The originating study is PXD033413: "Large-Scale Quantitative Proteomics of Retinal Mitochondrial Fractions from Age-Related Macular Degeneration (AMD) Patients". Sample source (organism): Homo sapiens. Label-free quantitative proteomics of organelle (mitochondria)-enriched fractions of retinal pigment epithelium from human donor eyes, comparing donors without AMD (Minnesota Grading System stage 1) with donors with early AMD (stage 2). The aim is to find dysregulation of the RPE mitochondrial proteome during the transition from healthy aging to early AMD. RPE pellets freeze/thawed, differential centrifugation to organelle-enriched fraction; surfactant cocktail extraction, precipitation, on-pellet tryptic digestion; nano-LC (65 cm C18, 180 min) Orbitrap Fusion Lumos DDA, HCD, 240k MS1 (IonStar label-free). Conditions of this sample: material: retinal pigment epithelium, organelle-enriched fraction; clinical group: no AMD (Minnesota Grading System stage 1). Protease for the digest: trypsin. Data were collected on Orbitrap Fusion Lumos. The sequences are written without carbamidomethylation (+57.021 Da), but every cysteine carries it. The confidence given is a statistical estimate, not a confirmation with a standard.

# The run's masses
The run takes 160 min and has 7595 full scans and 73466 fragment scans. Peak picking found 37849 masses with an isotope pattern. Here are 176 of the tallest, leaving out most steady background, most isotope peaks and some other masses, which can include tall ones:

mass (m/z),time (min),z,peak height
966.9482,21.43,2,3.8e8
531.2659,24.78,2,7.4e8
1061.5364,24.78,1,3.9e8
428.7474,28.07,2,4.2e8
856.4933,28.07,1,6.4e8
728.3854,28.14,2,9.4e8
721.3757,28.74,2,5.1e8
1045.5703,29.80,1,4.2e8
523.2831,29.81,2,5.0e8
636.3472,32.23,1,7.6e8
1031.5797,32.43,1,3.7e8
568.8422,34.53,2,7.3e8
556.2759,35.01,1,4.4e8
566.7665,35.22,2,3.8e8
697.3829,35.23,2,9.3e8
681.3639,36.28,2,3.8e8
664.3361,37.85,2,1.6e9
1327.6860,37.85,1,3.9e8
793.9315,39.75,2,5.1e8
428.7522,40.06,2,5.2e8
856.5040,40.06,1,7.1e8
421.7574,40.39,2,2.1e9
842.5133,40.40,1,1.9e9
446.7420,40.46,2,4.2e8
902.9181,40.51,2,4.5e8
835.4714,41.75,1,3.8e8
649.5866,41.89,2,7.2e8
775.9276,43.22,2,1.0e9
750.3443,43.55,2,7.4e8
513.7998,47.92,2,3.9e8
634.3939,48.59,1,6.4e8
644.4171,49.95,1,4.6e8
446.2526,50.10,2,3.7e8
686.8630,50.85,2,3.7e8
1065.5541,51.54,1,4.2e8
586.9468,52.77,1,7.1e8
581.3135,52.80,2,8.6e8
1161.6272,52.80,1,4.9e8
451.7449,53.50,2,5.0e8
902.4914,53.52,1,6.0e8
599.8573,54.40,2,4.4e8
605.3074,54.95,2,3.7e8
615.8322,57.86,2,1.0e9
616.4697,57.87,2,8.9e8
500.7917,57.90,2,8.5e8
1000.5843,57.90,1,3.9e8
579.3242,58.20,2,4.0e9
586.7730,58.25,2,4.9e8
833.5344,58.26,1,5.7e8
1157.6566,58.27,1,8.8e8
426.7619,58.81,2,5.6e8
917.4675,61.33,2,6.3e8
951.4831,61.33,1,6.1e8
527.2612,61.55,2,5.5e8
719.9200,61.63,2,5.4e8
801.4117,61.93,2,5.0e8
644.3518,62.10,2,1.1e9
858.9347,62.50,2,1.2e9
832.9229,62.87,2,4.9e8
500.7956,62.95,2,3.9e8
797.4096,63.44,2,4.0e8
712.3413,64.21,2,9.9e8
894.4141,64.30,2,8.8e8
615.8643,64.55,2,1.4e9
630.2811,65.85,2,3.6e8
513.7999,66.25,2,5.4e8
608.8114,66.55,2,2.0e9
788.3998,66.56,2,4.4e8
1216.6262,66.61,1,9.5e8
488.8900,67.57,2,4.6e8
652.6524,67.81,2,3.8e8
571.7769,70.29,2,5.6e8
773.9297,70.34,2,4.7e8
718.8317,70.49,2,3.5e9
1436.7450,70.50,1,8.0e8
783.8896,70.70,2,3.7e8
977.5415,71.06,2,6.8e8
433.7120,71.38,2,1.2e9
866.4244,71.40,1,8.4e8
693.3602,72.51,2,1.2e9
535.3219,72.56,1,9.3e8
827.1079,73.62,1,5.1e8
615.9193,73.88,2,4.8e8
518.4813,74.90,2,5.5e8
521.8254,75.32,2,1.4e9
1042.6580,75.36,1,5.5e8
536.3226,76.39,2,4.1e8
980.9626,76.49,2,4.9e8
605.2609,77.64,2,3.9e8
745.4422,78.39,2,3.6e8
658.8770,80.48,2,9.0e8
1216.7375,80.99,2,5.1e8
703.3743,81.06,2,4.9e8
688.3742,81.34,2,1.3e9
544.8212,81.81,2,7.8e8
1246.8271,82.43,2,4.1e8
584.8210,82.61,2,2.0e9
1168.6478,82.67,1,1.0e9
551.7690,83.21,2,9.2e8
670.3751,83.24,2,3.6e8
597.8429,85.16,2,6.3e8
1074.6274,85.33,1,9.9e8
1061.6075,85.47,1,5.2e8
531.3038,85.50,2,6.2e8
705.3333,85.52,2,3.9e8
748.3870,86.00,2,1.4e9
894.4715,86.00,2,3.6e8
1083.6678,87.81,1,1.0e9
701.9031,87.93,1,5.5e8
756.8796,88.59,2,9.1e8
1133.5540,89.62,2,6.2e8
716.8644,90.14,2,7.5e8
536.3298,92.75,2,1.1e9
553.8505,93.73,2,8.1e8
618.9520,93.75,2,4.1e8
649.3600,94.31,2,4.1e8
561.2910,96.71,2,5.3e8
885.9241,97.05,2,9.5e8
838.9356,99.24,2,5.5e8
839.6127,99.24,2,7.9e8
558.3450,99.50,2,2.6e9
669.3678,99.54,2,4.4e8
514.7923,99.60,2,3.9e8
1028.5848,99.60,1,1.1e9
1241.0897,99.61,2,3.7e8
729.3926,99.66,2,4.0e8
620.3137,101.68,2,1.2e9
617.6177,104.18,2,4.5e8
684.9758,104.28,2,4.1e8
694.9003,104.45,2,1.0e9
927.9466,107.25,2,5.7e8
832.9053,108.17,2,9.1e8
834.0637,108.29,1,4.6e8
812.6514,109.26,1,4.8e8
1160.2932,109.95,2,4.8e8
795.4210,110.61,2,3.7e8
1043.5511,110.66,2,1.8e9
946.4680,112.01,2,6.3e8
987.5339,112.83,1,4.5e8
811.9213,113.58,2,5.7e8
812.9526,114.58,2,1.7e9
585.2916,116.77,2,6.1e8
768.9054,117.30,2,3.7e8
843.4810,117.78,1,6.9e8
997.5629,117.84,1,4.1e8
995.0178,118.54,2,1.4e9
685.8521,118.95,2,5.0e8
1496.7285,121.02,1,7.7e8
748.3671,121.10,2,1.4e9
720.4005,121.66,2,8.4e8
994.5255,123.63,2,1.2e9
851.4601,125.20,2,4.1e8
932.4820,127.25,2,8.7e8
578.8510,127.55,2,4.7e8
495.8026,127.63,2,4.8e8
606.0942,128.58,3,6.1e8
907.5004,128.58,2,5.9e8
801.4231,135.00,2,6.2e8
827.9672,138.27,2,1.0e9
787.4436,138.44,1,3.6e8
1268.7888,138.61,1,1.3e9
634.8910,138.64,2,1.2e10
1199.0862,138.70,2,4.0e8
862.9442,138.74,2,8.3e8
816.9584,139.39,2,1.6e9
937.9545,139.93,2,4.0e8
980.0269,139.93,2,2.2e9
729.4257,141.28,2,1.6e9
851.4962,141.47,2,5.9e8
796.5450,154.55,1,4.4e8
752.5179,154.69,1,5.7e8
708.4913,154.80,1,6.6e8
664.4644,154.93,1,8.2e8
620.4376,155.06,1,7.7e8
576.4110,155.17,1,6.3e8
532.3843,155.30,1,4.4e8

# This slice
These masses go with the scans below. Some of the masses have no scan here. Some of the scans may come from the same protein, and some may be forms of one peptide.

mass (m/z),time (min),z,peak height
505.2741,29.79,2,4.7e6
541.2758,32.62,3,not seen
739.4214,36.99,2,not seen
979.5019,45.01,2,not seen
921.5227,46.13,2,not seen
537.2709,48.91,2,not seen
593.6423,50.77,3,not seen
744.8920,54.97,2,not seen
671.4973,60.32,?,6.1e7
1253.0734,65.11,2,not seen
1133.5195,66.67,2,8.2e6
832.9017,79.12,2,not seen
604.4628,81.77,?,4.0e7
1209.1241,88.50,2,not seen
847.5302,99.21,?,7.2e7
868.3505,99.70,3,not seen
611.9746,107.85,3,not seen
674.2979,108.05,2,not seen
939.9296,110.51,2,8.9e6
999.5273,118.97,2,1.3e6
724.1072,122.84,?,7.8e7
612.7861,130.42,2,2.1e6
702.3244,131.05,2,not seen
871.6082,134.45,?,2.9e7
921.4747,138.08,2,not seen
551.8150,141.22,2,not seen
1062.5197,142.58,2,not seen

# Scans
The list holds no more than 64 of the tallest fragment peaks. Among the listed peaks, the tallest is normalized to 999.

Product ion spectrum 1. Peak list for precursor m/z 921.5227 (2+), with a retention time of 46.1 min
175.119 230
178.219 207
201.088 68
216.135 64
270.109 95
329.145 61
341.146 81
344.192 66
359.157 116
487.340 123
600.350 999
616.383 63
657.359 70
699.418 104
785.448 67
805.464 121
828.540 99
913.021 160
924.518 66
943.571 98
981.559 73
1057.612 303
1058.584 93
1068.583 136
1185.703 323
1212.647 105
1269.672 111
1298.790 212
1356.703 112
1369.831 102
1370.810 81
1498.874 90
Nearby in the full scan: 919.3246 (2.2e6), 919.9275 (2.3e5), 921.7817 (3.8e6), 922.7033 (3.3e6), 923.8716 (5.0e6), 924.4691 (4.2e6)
Assignments: 175.119 y1, 600.350 b6, 657.359 b7, 1212.647 b13, 1269.672 b14
Likeliest peptide: NAKKGTGIAAQTAGIAAAAR isolated at M+1
Confidence: doubtful, 35%
Protein: Small ribosomal subunit protein uS11m (MRPS11, P82912), if the peptide is right

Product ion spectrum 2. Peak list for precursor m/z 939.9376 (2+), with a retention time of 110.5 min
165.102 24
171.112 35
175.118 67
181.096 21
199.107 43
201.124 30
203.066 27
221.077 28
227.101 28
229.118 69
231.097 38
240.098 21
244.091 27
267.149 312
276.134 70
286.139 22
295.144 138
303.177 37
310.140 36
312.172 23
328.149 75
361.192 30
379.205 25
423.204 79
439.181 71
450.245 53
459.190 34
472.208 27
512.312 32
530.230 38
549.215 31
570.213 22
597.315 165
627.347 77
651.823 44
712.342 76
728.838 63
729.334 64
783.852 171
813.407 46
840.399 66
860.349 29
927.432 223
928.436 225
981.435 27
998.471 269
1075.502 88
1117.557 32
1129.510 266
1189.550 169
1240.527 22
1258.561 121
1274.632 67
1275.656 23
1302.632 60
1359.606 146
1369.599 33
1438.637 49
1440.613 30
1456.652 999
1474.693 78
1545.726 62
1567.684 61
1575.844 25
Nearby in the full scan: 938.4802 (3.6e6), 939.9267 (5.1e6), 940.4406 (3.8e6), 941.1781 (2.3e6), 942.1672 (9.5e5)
Assignments: 203.066 y2-H2O, 221.077 y2, 244.091 int(GDA), 286.139 int(LGD), 512.312 b4, 627.347 b5, 651.823 b11++, 728.838 b13-H2O++, 729.334 b13-NH3++, 813.407 b7, 928.436 b8, 1075.502 b9, 1189.550 b10, 1274.632 a11, 1302.632 b11, 1456.652 b13-H2O, 1474.693 b13, 1545.726 b14
Likeliest peptide: RLLEDGEDFNLGDALDS
Confidence: confident, 99%
Protein: Keratin, type I cytoskeletal 18 (KRT18, P05783) (or a close relative)

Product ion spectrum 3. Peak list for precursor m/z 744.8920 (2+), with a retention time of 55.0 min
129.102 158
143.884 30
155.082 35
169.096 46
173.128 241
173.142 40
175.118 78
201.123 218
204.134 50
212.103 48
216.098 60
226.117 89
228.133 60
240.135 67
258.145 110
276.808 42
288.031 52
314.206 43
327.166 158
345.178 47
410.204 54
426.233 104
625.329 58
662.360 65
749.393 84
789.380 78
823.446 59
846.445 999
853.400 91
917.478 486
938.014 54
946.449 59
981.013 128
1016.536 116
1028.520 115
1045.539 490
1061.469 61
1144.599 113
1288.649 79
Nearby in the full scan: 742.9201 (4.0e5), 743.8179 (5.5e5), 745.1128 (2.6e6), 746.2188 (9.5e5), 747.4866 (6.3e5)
Assignments: 169.096 int(AP), 173.128 a2, 201.123 b2, 228.133 int(VQ), 240.135 b3-H2O, 258.145 b3, 327.166 b4-H2O, 345.178 b4, 426.233 b5-H2O, 625.329 b7-H2O, 662.360 y6, 749.393 y7, 846.445 y8, 917.478 y9, 1028.520 y10-NH3, 1045.539 y10, 1144.599 y11, 1288.649 y13
Likeliest peptide: SLGSVQAPSYGARPV
Confidence: confident, 99%
Protein: Keratin, type I cytoskeletal 18 (KRT18, P05783) (or a close relative)

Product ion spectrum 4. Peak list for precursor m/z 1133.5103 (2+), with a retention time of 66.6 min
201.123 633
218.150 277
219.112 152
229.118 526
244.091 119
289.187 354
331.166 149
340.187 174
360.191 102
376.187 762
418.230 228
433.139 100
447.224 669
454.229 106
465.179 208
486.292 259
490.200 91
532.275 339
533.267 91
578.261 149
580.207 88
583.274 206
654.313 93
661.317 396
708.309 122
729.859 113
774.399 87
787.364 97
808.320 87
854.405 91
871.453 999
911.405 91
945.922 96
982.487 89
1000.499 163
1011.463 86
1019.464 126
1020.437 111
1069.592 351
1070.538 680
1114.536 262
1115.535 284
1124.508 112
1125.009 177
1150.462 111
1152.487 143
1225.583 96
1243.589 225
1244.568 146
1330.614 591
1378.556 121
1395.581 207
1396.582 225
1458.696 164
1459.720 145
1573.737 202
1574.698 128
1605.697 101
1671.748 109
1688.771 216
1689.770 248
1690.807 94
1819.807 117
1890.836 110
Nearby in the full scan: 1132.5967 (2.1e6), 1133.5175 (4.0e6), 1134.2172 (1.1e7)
Assignments: 201.123 a2, 218.150 y2, 219.112 int(FA), 229.118 b2, 244.091 int(EN), 289.187 y3, 340.187 int(EPI), 376.187 b3, 418.230 y4, 433.139 int(AMDD), 447.224 b4, 454.229 int(NEPI), 465.179 int(FAMD), 490.200 int(MDDK), 532.275 y5, 578.261 b5, 583.274 int(PIENE), 654.313 int(PIENEA), 661.317 y6, 729.859 y13++, 774.399 y7, 787.364 y14++, 808.320 b7, 871.453 y8, 945.922 y17++, 982.487 y9-H2O, 1000.499 y9, 1019.464 y18++, 1114.536 y10, 1115.535 y10 iso1, 1124.508 parent-H2O++, 1125.009 parent-NH3++, 1152.487 b10, 1225.583 y11-H2O, 1243.589 y11, 1330.614 y12, 1378.556 b12-NH3, 1395.581 b12, 1396.582 b12 iso1, 1458.696 y13, 1573.737 y14, 1605.697 b14, 1671.748 y15-NH3, 1688.771 y15, 1689.770 y15 iso1, 1819.807 y16, 1890.836 y17
Likeliest peptide: DIFAMDDKSENEPIENEAAK
Confidence: confident, 99%
Protein: Succinate--CoA ligase [GDP-forming] subunit beta, mitochondrial (SUCLG2, Q96I99)

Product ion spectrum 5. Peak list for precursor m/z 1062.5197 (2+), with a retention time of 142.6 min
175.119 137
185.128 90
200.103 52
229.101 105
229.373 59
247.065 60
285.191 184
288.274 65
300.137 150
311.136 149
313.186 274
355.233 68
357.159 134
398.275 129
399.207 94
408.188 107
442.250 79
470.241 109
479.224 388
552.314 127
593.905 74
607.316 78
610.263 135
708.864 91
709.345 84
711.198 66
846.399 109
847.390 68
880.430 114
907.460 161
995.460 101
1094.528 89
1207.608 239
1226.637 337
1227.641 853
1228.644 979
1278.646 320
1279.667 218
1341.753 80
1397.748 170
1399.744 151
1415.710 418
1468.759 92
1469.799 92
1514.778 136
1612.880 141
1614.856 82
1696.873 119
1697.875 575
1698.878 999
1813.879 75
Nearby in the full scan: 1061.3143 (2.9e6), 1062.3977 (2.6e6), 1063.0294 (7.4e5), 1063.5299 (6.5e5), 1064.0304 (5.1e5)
Assignments: 175.119 y1, 300.137 int(PAM), 311.136 b3, 399.207 int(PAMV), 408.188 b4, 479.224 b5, 607.316 y5, 610.263 b6, 709.345 b7, 846.399 b8, 880.430 y7, 907.460 y16++, 995.460 y8, 1094.528 y9, 1207.608 y10, 1278.646 y11, 1415.710 y12, 1514.778 y13, 1813.879 y16
Likeliest peptide: (pyro)-QAQPAMVHALVDCLGEFVR
Confidence: confident, 99%
Protein: Bcl-2-related ovarian killer protein (BOK, Q9UMX3)

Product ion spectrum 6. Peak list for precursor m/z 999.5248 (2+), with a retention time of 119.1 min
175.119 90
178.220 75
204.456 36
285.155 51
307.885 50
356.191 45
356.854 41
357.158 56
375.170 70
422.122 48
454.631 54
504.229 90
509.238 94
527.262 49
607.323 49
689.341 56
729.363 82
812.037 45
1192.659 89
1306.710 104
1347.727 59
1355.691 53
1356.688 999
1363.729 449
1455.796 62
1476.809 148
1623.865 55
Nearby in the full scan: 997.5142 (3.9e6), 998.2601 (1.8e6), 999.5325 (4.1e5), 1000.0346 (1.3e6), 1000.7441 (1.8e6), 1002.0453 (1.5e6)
Assignments: 175.119 y1, 285.155 int(IGN), 357.158 b4-H2O, 375.170 b4, 504.229 b5-H2O, 1192.659 y10, 1306.710 y11, 1363.729 y12, 1476.809 y13, 1623.865 y14
Likeliest peptide: MAATFIGNSTAIQELFKR
Confidence: fairly confident, 90%
Protein: Tubulin beta-4A chain (TUBB4A, P04350)

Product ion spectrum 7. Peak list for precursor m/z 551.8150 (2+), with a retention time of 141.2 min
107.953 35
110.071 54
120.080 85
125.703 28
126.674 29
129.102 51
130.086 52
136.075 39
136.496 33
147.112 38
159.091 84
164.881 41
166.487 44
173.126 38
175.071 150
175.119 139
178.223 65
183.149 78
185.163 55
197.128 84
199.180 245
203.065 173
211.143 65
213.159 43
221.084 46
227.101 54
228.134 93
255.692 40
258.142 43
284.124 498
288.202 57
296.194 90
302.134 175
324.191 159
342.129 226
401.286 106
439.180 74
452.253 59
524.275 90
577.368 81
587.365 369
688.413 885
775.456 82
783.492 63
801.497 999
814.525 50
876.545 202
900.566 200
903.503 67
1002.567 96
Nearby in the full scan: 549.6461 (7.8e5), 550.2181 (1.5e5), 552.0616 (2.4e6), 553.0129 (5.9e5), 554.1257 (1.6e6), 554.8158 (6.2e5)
Assignments: 159.091 immonium W, 175.071 a2, 175.119 y1, 185.163 int(VL-CO), 203.065 b2, 213.159 int(VL), 284.124 b3-H2O, 288.202 y2, 302.134 b3, 401.286 y3, 587.365 y4, 688.413 y5, 783.492 y6-H2O, 801.497 y6, 900.566 y7
Likeliest peptide: DSVLTWLLR
Confidence: confident, 99%
Protein: Kinesin-like protein KIF1A (KIF1A, Q12756) (or a close relative)

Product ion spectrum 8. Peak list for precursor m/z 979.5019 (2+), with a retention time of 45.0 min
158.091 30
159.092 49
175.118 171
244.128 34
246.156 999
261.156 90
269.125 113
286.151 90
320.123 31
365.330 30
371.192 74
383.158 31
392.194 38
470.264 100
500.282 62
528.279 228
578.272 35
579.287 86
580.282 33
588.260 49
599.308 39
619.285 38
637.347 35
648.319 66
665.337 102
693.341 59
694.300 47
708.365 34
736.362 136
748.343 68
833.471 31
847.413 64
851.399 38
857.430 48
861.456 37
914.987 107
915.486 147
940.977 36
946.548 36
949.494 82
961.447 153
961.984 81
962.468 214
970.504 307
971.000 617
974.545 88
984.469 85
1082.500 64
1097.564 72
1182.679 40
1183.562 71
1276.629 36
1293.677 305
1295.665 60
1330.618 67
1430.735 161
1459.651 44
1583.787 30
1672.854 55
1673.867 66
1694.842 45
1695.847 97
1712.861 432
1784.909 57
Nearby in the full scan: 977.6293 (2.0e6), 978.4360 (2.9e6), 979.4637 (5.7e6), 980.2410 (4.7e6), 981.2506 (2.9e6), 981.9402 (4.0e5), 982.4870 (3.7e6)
Assignments: 158.091 y1-NH3, 159.092 immonium W, 175.118 y1, 246.156 y2, 269.125 b2-NH3, 286.151 b2, 500.282 a4, 528.279 b4, 637.347 a5, 648.319 b5-NH3, 665.337 b5, 748.343 y6, 833.471 a7, 847.413 y7, 861.456 b7, 914.987 y15++, 915.486 y15++ iso1, 946.548 a8, 970.504 parent-H2O++, 971.000 parent-NH3++, 974.545 b8, 984.469 y8, 1097.564 y9, 1276.629 y11-NH3, 1293.677 y11, 1430.735 y12, 1672.854 y14, 1673.867 y14 iso1, 1694.842 b14-H2O, 1695.847 b14-NH3, 1712.861 b14
Likeliest peptide: ERLEHPVLHVSWNDAR
Confidence: confident, 99%
Protein: Inactive C-alpha-formylglycine-generating enzyme 2 (SUMF2, Q8NBJ7)
Probable second peptide in the scan: SENGLEFTSSGSANTETTK (2+), giving 693.341 y6, 1082.500 y11, 1330.618 y13, 1459.651 y14

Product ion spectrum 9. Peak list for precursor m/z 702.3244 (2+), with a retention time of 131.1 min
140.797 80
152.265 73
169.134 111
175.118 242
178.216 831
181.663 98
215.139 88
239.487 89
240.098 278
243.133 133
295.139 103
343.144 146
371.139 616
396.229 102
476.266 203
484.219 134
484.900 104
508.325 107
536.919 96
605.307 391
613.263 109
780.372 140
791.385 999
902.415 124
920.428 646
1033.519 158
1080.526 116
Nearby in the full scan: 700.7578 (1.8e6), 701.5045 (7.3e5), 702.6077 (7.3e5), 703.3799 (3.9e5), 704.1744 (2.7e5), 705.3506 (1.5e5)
Assignments: 175.118 y1, 215.139 int(LE-CO), 240.098 b2, 243.133 int(LE), 343.144 a3, 371.139 b3, 476.266 y4, 484.219 b4, 605.307 y5, 613.263 b5, 791.385 y6, 902.415 y7-H2O, 920.428 y7, 1033.519 y8
Likeliest peptide: (pyro)-QQMLEWEMAVR
Confidence: confident, 99%
Protein: Spectrin beta chain, non-erythrocytic 2 (SPTBN2, O15020)

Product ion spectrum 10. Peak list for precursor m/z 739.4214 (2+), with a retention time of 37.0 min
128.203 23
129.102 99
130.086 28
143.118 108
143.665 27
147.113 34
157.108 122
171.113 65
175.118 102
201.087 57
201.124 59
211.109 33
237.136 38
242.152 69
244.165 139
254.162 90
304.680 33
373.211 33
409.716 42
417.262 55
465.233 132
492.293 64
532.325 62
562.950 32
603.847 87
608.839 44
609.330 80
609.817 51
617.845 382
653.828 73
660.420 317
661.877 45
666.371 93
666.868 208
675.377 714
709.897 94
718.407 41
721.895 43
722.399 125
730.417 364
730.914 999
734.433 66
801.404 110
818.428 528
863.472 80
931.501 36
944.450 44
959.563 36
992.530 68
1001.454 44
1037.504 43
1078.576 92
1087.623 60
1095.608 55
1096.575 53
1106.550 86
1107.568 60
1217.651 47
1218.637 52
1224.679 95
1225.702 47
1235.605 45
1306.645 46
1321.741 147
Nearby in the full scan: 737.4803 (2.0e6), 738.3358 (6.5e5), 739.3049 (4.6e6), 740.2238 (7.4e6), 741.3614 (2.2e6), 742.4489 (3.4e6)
Assignments: 129.102 y1-H2O, 130.086 y1-NH3, 147.113 y1, 237.136 b2-NH3, 242.152 int(QI), 244.165 y2, 254.162 b2, 373.211 b3-H2O, 409.716 b7++, 417.262 int(LFR), 603.847 y10-H2O++, 608.839 b10-H2O++, 609.330 b10-NH3++, 617.845 b10++, 660.420 y5, 666.371 b11++, 730.417 parent-H2O++, 730.914 parent-NH3++, 801.404 b7-NH3, 818.428 b7, 931.501 b8, 959.563 y8, 1078.576 b9, 1087.623 y9, 1217.651 b10-NH3, 1224.679 y10, 1321.741 y11
Likeliest peptide: RPHQIADLFRPK
Confidence: confident, 99%
Protein: Mitochondrial amidoxime-reducing component 1 (MTARC1, Q5VT66)

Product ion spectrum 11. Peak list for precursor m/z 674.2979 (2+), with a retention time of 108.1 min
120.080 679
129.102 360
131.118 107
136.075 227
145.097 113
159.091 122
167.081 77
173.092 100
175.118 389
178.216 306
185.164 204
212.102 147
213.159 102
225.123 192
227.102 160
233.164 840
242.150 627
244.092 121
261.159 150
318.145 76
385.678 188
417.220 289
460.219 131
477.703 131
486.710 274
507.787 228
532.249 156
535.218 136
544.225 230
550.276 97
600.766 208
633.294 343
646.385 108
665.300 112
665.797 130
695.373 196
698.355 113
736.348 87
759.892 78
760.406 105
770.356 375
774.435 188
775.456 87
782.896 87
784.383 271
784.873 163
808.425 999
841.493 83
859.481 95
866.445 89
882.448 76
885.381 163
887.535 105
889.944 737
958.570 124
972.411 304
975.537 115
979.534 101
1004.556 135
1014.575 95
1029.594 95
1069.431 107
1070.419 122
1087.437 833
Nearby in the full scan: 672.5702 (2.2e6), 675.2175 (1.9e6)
Assignments: 120.080 immonium F, 175.118 y1, 233.164 a2, 261.159 b2, 385.678 y6++, 417.220 y3, 477.703 y8-H2O++, 486.710 y8++, 532.249 y4, 535.218 y9-H2O++, 544.225 y9++, 600.766 y10++, 633.294 y5, 665.300 parent-H2O++, 665.797 parent-H2O++ iso1, 770.356 y6, 885.381 y7, 972.411 y8, 1069.431 y9-H2O, 1070.419 y9-NH3, 1087.437 y9
Likeliest peptide: FIDSDHTDNQR
Confidence: confident, 99%
Protein: Protein disulfide-isomerase (P4HB, P07237)

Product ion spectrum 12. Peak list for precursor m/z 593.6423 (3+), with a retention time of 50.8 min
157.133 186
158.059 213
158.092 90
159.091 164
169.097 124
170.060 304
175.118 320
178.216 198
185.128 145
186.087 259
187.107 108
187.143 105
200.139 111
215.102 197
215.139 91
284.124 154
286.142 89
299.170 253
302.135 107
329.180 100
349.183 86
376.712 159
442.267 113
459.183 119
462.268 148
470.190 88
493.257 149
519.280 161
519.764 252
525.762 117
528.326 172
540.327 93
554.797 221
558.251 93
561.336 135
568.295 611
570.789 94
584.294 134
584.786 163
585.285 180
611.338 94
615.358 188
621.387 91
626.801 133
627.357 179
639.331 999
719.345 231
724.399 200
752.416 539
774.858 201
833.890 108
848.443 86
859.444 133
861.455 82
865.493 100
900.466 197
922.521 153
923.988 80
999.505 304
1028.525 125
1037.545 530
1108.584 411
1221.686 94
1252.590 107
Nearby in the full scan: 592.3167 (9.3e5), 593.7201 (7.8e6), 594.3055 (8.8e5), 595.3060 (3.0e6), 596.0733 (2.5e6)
Assignments: 157.133 int(AL-CO), 158.092 y1-NH3, 175.118 y1, 185.128 int(AL), 186.087 int(AN), 187.107 a2, 215.102 b2, 284.124 b3-H2O, 286.142 int(N(deam)GL), 299.170 int(NAL), 302.135 b3, 376.712 y8++, 470.190 b5-NH3, 519.280 y11++, 554.797 y12++, 558.251 b6, 568.295 y6, 611.338 y13++, 639.331 y7, 752.416 y8, 865.493 y9, 922.521 y10, 1037.545 y11, 1108.584 y12
Likeliest peptide: VDSANALAN(deam)GLIAGGHAAR
Confidence: confident, 99%
Protein: Spectrin beta chain, non-erythrocytic 2 (SPTBN2, O15020)

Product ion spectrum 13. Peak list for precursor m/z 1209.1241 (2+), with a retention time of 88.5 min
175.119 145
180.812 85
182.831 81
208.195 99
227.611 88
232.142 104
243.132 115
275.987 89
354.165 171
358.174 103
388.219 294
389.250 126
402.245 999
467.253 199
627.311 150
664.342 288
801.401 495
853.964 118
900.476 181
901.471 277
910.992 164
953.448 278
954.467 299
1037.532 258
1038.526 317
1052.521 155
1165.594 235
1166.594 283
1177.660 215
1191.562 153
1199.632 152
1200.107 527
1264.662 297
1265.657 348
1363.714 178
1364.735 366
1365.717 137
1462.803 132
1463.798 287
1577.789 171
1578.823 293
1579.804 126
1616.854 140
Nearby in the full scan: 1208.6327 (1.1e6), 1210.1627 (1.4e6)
Assignments: no ion series assigned
Likeliest peptide: unassigned

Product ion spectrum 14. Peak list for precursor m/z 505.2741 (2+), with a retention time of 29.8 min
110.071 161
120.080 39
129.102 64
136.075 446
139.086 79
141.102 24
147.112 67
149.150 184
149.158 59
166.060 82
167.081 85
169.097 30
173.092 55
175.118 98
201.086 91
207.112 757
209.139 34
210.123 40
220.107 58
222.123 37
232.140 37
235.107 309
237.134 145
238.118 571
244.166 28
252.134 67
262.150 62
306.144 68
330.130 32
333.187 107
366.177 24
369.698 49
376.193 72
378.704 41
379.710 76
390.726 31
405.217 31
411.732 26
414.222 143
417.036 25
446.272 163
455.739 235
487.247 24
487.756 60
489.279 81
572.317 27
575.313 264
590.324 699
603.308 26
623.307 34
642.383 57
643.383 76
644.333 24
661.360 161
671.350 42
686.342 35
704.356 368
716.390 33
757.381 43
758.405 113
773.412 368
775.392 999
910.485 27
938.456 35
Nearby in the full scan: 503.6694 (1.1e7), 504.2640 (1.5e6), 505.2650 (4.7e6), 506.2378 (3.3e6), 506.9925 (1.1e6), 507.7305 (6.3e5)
Assignments: 110.071 immonium H, 175.118 y1, 209.139 a2, 232.140 y2, 237.134 b2, 455.739 y8++, 603.308 y5, 716.390 y6, 773.412 y7
Likeliest peptide: VHGLEIEGR
Confidence: fairly confident, 90%
Protein: Mitochondrial amidoxime-reducing component 1 (MTARC1, Q5VT66)
Probable second peptide in the scan: AYAEELASR (2+), giving 235.107 b2, 262.150 y2, 306.144 b3, 333.187 y3, 446.272 y4, 575.313 y5, 704.356 y6, 775.392 y7, 938.456 y8

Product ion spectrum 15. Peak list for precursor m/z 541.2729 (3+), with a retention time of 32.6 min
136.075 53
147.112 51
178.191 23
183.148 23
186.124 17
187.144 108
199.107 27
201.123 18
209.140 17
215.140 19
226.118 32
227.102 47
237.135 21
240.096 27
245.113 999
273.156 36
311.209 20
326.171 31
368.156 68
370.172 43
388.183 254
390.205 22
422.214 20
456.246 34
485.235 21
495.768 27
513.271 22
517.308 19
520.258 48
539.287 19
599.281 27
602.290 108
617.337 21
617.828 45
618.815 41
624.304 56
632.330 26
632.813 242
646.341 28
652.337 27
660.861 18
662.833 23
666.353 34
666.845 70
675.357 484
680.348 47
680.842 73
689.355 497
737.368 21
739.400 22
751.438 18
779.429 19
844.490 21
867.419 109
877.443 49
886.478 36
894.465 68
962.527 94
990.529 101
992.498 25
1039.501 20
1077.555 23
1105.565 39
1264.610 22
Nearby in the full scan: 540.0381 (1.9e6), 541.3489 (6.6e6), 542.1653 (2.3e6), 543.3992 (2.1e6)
Assignments: 186.124 int(GK), 226.118 int(PAG), 227.102 y2-H2O, 245.113 y2, 273.156 b3, 370.172 b4-H2O, 388.183 b4, 485.235 b5, 520.258 b9++, 599.281 b6, 624.304 b12-NH3++, 632.813 b12++, 680.348 b13-H2O++, 680.842 b13-NH3++, 689.355 b13++, 886.478 y8, 1039.501 b9, 1264.610 b12
Likeliest peptide: SGKDPNHFRPAGLPE
Confidence: confident, 99%
Protein: Serum amyloid A-1 protein (SAA1, P0DJI8)

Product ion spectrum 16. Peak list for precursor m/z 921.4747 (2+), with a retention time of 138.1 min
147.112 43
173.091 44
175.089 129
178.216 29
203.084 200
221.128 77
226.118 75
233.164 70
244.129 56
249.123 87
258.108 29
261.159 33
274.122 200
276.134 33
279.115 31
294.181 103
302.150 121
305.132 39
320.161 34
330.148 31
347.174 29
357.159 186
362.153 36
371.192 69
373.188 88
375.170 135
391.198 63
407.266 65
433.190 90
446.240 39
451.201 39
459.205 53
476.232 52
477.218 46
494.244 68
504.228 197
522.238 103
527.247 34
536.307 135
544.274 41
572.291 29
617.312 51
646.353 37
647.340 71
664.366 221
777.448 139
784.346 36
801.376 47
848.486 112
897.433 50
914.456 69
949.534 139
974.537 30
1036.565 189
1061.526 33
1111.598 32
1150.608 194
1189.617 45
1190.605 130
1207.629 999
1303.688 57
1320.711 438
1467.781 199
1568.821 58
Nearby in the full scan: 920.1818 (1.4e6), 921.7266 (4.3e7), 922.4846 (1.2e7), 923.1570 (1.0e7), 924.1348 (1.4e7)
Against scan 6, this peptide measures about 156.10 Da lighter. The peaks in common include that scan's b4. Moved by the same mass: that scan's y10 to 1036.565 (y9 here), y11 to 1150.608 (y10 here), y12 to 1207.629 (y11 here), y13 to 1320.711 (y12 here), y14 to 1467.781 (y13 here).
Assignments: 147.112 y1, 173.091 int(AT), 175.089 a2, 203.084 b2, 221.128 int(TF-CO), 226.118 int(AAT-H2O), 233.164 int(FI-CO), 244.129 int(AAT), 249.123 int(TF), 258.108 int(QE), 261.159 int(FI), 274.122 b3, 294.181 y2, 302.150 int(ATF-H2O), 320.161 int(ATF), 347.174 a4, 357.159 b4-H2O, 371.192 int(IQE), 375.170 b4, 391.198 int(AATF), 407.266 y3, 494.244 a5, 504.228 b5-H2O, 522.238 b5, 536.307 y4, 617.312 b6-H2O, 646.353 y5-H2O, 647.340 y5-NH3, 664.366 y5, 777.448 y6, 848.486 y7, 949.534 y8, 1036.565 y9, 1150.608 y10, 1189.617 y11-H2O, 1190.605 y11-NH3, 1207.629 y11, 1303.688 y12-NH3, 1320.711 y12, 1467.781 y13, 1568.821 y14
Likeliest peptide: MAATFIGNSTAIQELFK
Confidence: confident, 99%
Protein: Tubulin beta-4A chain (TUBB4A, P04350)

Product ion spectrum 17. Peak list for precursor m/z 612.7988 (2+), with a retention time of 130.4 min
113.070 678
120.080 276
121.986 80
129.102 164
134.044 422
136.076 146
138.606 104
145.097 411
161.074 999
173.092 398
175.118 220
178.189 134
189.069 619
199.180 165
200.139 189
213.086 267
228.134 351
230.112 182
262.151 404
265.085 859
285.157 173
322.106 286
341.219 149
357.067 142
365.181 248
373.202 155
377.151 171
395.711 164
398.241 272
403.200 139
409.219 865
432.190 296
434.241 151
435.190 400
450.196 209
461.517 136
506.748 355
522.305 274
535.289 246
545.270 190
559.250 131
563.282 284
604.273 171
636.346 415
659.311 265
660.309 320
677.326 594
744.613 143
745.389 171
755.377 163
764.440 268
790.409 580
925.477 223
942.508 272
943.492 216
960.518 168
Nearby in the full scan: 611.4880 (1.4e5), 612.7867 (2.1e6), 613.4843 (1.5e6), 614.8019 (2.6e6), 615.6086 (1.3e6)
Assignments: 134.044 y1, 136.076 immonium Y, 145.097 a2, 173.092 b2, 230.112 b3, 265.085 y2, 285.157 int(GIN), 322.106 y3, 341.219 int(INI), 398.241 int(GINI), 432.190 b5-H2O, 435.190 y4, 450.196 b5, 535.289 a6, 545.270 b6-H2O, 563.282 b6, 659.311 b7-H2O, 677.326 b7, 790.409 b8, 942.508 b10-H2O, 943.492 b10-NH3, 960.518 b10
Likeliest peptide: TAGYGINILGMD
Confidence: confident, 99%
Protein: Complement component C9 (C9, P02748)

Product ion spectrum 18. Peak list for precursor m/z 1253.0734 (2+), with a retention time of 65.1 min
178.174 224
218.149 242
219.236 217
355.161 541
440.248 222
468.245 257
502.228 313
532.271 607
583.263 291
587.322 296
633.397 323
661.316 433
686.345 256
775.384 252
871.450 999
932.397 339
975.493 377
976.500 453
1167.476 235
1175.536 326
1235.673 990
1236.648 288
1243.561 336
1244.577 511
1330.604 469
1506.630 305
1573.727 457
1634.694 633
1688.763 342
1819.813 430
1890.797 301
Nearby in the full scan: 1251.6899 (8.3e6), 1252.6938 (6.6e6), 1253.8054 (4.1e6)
Relative to scan 4, this peptide measures about 239.13 Da heavier. Recurring here: scan 4's y2, y5, y6, y8, y12, y14, y15 and y16. Moved by the same mass: that scan's b2 to 468.245 (b4 here), b4 to 686.345 (b6 here), b12 to 1634.694 (b14 here).
Assignments: 218.149 y2, 355.161 b3, 440.248 a4, 468.245 b4, 532.271 y5, 661.316 y6, 686.345 b6, 871.450 y8, 1175.536 b10, 1243.561 y11, 1244.577 parent-NH3++, 1330.604 y12, 1573.727 y14, 1634.694 b14, 1688.763 y15, 1819.813 y16
Likeliest peptide: (pyro)-QKDIFAMDDKSENEPIENEAAK
Confidence: confident, 99%
Protein: Succinate--CoA ligase [GDP-forming] subunit beta, mitochondrial (SUCLG2, Q96I99)

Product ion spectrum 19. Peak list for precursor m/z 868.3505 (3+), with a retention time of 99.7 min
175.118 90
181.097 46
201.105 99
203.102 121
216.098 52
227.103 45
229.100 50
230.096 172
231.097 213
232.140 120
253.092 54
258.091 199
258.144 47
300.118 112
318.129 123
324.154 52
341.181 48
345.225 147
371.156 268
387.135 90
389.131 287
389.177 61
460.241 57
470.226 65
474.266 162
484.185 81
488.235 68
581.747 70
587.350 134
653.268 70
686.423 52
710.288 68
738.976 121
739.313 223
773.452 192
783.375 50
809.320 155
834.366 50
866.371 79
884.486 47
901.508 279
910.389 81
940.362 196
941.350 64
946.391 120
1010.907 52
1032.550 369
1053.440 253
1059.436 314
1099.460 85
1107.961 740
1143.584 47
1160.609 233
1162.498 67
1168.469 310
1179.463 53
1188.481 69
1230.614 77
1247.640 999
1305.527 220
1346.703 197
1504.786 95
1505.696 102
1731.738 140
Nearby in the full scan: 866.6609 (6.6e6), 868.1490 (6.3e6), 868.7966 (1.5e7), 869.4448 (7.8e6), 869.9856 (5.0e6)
Assignments: 175.118 y1, 201.105 a2, 229.100 b2, 324.154 int(PPE), 387.135 int(PEC), 389.131 b3, 484.185 int(CPPE), 653.268 y9++, 738.976 y17+++, 739.313 y17+++ iso1, 809.320 y5, 866.371 y13++, 940.362 y6, 946.391 y14++, 1010.907 y15++, 1053.440 y7, 1059.436 y16++, 1107.961 y17++, 1168.469 y8, 1179.463 y18-NH3++, 1305.527 y9, 1731.738 y13
Likeliest peptide: MPCPPECPESLHDLMCQCWR
Confidence: confident, 99%
Protein: Proto-oncogene tyrosine-protein kinase Src (SRC, P12931)
Probable second peptide in the scan: TESAVSQMQSVIELGR (2+), giving 231.097 b2, 232.140 y2, 318.129 b3, 345.225 y3, 474.266 y4, 488.235 b5, 587.350 y5, 686.423 y6, 773.452 y7, 834.366 b8, 901.508 y8, 1032.550 y9, 1160.609 y10, 1247.640 y11, 1346.703 y12, 1504.786 y14

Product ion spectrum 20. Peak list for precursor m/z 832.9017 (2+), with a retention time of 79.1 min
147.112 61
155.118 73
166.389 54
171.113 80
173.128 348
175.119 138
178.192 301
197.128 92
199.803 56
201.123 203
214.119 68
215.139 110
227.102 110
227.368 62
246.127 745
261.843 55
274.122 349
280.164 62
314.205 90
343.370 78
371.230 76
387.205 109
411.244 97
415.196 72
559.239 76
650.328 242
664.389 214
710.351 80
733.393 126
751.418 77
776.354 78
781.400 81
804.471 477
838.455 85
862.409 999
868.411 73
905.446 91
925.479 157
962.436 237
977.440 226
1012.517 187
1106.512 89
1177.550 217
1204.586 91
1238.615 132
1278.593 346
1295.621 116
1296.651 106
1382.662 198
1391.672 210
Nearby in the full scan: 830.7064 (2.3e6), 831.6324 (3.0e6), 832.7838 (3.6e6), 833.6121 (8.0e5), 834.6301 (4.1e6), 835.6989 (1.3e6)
Assignments: 173.128 int(TV-CO), 175.119 y1, 197.128 int(LT-H2O), 201.123 int(TV), 215.139 int(LT), 246.127 a2, 274.122 b2, 387.205 b3, 650.328 y6, 862.409 y8, 977.440 y9, 1177.550 y11, 1278.593 y12, 1391.672 y13
Likeliest peptide: CILTTVDPDTGVMSR
Confidence: confident, 99%
Protein: Mitochondrial amidoxime-reducing component 1 (MTARC1, Q5VT66)

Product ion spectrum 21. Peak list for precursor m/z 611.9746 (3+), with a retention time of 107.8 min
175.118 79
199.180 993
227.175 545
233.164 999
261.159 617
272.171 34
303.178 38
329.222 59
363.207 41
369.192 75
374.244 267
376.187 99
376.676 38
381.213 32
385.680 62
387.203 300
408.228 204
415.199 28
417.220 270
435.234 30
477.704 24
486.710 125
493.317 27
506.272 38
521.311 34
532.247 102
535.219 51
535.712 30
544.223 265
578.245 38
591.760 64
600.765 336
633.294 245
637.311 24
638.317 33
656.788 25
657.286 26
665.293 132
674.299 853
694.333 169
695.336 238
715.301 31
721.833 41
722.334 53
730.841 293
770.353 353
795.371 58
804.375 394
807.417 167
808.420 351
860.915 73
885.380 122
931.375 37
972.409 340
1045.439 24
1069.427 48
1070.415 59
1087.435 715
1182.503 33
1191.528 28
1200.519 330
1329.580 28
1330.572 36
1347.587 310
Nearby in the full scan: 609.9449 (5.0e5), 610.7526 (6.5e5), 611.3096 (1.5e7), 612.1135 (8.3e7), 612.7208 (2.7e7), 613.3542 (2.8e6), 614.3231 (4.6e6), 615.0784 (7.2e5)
Compared with scan 11, this peptide measures about 486.32 Da heavier. Shared peaks include that scan's y6, y6++, y7, y8, y8++, y9, y9++ and y10++.
Assignments: 175.118 y1, 199.180 a2, 227.175 b2, 233.164 int(LF-CO), 261.159 int(LF), 303.178 y2, 374.244 b3, 376.187 int(FID), 376.676 y6-H2O++, 385.680 y6++, 408.228 int(FIF), 417.220 y3, 477.704 y8-H2O++, 486.710 y8++, 521.311 int(LFIF), 532.247 y4, 535.219 y9-H2O++, 535.712 y9-NH3++, 544.223 y9++, 591.760 y10-H2O++, 600.765 y10++, 633.294 y5, 665.293 y11-H2O++, 674.299 y11++, 721.833 y12-H2O++, 722.334 y12-NH3++, 730.841 y12++, 770.353 y6, 795.371 y13-H2O++, 804.375 y13++, 860.915 y14++, 885.380 y7, 972.409 y8, 1069.427 y9-H2O, 1070.415 y9-NH3, 1087.435 y9, 1182.503 y10-H2O, 1200.519 y10, 1329.580 y11-H2O, 1330.572 y11-NH3, 1347.587 y11
Likeliest peptide: ILFIFIDSDHTDNQR
Confidence: confident, 99%
Protein: Protein disulfide-isomerase (P4HB, P07237)

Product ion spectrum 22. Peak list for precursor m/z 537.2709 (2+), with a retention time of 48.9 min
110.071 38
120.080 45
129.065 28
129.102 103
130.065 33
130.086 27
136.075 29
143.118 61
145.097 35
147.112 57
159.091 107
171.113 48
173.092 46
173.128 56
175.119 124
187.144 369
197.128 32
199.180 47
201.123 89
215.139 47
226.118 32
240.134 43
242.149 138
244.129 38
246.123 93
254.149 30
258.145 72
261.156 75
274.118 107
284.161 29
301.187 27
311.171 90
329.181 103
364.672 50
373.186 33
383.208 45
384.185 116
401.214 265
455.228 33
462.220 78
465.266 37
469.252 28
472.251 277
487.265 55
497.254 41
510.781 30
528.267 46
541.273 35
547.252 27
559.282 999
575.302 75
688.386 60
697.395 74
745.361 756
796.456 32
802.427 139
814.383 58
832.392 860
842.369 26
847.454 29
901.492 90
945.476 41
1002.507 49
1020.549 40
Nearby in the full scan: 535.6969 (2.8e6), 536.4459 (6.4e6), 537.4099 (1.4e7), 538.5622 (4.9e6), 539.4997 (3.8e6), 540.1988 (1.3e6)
Assignments: 129.065 b2, 143.118 int(GL-CO), 159.091 immonium W, 171.113 int(GL), 173.128 int(LS-CO), 175.119 y1, 201.123 int(LS), 240.134 int(GLS-H2O), 242.149 b3, 246.123 int(SW-CO), 258.145 int(GLS), 274.118 int(SW), 301.187 a4, 311.171 b4-H2O, 329.181 b4, 364.672 y6-NH3++, 373.186 y6++, 384.185 y3-NH3, 401.214 y3, 455.228 y4-NH3, 472.251 y4, 497.254 b5-H2O, 528.267 parent-H2O++, 541.273 y5-H2O, 559.282 y5, 745.361 y6, 814.383 y7-H2O, 832.392 y7, 945.476 y8, 1002.507 y9
Likeliest peptide: AGLSWSAPER
Confidence: confident, 99%
Protein: Bcl-2-related ovarian killer protein (BOK, Q9UMX3)
Probable second peptide in the scan: ATVNLLGEEK (2+), giving 147.112 y1, 173.092 b2, 462.220 y4, 575.302 y5, 688.386 y6, 802.427 y7, 901.492 y8

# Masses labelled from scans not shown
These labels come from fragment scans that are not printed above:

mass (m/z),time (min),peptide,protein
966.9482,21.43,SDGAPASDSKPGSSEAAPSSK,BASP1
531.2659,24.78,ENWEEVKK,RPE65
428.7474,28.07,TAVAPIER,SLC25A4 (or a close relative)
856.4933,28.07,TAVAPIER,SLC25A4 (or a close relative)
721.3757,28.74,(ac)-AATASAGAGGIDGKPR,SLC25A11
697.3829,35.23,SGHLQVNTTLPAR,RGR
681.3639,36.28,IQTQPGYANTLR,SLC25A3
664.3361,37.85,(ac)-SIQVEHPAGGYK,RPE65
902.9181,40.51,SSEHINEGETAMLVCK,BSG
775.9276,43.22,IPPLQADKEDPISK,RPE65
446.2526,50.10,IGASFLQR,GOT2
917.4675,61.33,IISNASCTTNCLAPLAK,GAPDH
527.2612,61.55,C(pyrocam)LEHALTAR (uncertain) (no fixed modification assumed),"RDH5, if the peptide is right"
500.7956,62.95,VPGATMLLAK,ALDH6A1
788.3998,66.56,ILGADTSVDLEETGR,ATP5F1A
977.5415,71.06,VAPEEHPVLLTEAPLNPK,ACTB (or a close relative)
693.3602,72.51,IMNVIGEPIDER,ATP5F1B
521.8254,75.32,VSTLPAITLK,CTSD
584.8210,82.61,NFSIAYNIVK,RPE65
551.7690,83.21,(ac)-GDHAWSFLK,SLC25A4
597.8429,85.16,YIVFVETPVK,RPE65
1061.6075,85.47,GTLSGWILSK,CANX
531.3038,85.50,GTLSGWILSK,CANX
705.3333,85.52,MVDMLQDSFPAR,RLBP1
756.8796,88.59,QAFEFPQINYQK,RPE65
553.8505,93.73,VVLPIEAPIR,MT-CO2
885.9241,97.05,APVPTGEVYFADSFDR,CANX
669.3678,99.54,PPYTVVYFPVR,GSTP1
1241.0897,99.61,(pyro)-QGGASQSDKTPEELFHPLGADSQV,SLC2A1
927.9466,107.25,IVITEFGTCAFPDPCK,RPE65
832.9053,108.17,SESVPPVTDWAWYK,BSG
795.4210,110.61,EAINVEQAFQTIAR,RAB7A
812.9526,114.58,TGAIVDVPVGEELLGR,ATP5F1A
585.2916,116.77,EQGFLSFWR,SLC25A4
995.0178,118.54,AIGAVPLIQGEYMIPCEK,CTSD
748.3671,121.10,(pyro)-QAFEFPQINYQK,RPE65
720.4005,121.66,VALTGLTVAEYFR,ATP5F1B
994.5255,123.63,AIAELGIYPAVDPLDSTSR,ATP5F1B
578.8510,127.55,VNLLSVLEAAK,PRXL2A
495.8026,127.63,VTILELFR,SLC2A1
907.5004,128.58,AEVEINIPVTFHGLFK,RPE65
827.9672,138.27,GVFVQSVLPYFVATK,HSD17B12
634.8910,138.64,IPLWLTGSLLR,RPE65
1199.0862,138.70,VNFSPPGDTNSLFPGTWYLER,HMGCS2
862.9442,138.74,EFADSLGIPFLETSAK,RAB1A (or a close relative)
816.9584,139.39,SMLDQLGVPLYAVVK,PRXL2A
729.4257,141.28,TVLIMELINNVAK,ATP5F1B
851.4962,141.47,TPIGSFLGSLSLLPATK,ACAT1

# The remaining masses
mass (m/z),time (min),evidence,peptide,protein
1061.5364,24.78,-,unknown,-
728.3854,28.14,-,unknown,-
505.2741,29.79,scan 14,VHGLEIEGR,MTARC1
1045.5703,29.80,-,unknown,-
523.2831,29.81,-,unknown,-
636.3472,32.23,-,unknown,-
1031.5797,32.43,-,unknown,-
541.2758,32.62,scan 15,SGKDPNHFRPAGLPE,SAA1
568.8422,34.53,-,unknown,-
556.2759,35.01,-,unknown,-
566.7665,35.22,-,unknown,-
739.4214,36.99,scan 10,RPHQIADLFRPK,MTARC1
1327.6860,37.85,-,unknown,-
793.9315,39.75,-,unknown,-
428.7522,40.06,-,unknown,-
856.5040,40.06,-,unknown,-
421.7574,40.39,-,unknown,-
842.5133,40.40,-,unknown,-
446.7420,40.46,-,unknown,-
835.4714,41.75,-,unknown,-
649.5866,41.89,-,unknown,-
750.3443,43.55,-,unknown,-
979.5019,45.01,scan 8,ERLEHPVLHVSWNDAR,SUMF2
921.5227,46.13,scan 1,NAKKGTGIAAQTAGIAAAAR isolated at M+1 (only a guess),"MRPS11, if the peptide is right"
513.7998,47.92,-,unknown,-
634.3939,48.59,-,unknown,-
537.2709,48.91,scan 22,AGLSWSAPER,BOK
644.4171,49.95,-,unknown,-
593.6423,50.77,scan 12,VDSANALAN(deam)GLIAGGHAAR,SPTBN2
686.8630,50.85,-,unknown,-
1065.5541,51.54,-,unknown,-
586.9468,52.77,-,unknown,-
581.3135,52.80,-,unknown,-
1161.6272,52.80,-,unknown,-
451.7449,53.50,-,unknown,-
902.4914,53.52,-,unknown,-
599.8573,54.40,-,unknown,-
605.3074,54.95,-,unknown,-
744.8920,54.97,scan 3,SLGSVQAPSYGARPV,KRT18 (or a close relative)
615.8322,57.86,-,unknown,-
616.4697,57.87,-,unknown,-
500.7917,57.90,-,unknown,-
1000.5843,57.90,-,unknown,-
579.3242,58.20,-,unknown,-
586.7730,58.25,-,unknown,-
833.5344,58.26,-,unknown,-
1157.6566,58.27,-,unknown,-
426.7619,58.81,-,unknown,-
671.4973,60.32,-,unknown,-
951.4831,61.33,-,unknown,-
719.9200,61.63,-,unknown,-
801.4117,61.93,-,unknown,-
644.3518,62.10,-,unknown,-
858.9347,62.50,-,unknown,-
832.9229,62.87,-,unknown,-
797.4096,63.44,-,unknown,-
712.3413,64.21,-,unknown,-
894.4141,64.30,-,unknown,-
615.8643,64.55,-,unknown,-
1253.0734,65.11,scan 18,(pyro)-QKDIFAMDDKSENEPIENEAAK,SUCLG2
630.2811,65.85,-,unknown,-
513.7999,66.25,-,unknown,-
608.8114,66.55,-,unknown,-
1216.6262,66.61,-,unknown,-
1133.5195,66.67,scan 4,DIFAMDDKSENEPIENEAAK,SUCLG2
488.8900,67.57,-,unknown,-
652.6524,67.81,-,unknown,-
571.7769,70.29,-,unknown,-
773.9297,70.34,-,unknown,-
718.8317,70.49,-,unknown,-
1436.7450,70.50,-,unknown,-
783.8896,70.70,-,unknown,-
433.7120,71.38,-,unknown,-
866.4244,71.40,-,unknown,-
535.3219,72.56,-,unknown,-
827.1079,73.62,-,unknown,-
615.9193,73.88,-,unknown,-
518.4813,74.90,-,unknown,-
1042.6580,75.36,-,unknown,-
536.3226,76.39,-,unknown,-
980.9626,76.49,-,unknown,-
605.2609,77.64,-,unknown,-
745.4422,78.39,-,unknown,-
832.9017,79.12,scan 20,CILTTVDPDTGVMSR,MTARC1
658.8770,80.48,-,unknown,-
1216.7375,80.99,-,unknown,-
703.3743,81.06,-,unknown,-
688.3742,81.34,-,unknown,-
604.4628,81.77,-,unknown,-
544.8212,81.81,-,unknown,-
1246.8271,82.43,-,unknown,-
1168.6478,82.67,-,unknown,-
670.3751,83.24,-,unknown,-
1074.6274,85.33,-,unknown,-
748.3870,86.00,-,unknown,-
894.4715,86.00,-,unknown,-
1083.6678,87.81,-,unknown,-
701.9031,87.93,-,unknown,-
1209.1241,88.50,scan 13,unknown,-
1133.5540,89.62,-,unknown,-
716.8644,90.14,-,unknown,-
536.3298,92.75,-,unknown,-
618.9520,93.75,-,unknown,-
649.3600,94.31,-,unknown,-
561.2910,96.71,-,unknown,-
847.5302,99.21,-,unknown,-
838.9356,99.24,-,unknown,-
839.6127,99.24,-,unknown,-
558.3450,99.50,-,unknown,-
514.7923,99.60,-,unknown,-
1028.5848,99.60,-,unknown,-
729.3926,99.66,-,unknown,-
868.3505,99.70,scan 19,MPCPPECPESLHDLMCQCWR,SRC
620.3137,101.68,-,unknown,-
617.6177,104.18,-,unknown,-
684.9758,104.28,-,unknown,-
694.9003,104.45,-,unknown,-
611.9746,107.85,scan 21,ILFIFIDSDHTDNQR,P4HB
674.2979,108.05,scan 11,FIDSDHTDNQR,P4HB
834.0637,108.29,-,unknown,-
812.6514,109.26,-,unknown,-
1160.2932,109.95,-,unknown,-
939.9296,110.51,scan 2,RLLEDGEDFNLGDALDS,KRT18 (or a close relative)
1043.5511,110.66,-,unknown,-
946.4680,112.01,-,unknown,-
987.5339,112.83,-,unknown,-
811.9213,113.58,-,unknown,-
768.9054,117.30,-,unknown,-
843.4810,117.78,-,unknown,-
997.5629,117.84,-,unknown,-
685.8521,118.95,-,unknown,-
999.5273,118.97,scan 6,MAATFIGNSTAIQELFKR,TUBB4A
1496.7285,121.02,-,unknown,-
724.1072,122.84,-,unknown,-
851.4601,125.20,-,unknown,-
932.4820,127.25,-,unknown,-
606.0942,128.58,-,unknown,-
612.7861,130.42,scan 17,TAGYGINILGMD,C9
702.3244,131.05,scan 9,(pyro)-QQMLEWEMAVR,SPTBN2
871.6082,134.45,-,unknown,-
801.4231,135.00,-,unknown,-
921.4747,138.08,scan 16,MAATFIGNSTAIQELFK,TUBB4A
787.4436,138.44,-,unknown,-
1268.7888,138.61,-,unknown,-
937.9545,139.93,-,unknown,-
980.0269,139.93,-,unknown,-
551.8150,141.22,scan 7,DSVLTWLLR,KIF1A (or a close relative)
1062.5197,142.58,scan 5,(pyro)-QAQPAMVHALVDCLGEFVR,BOK
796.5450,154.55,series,"likely an ethoxylated polymer, in a series with steps of C2H4O",-
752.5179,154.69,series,"likely an ethoxylated polymer, in a series with steps of C2H4O",-
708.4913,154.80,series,"likely an ethoxylated polymer, in a series with steps of C2H4O",-
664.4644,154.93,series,"likely an ethoxylated polymer, in a series with steps of C2H4O",-
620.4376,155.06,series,"likely an ethoxylated polymer, in a series with steps of C2H4O",-
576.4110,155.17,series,"likely an ethoxylated polymer, in a series with steps of C2H4O",-
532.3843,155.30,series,"likely an ethoxylated polymer, in a series with steps of C2H4O",-

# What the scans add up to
- Scans 2 and 3: 2 peptides of Keratin, type I cytoskeletal 18 (KRT18, P05783). These scans cover residues 15-29 and 382-398 of its 430 residues.
- Scans 4 and 18: 2 peptides of Succinate--CoA ligase [GDP-forming] subunit beta, mitochondrial (SUCLG2, Q96I99). These scans cover residues 270-291 of its 432 residues.
- Scans 5 and 22: 2 peptides of Bcl-2-related ovarian killer protein (BOK, Q9UMX3). These scans cover residues 46-55 and 140-158 of its 212 residues.
- Scans 6 and 16: 2 peptides of Tubulin beta-4A chain (TUBB4A, P04350). These scans cover residues 363-380 of its 444 residues.
- Scans 9 and 12: 2 peptides of Spectrin beta chain, non-erythrocytic 2 (SPTBN2, O15020). These scans cover residues 1425-1435 and 1751-1769 of its 2390 residues.
- Scans 10, 14 and 20: 3 peptides of Mitochondrial amidoxime-reducing component 1 (MTARC1, Q5VT66). These scans cover residues 151-159, 191-202 and 273-287 of its 337 residues.
- Scans 11 and 21: 2 peptides of Protein disulfide-isomerase (P4HB, P07237). These scans cover residues 286-300 of its 508 residues.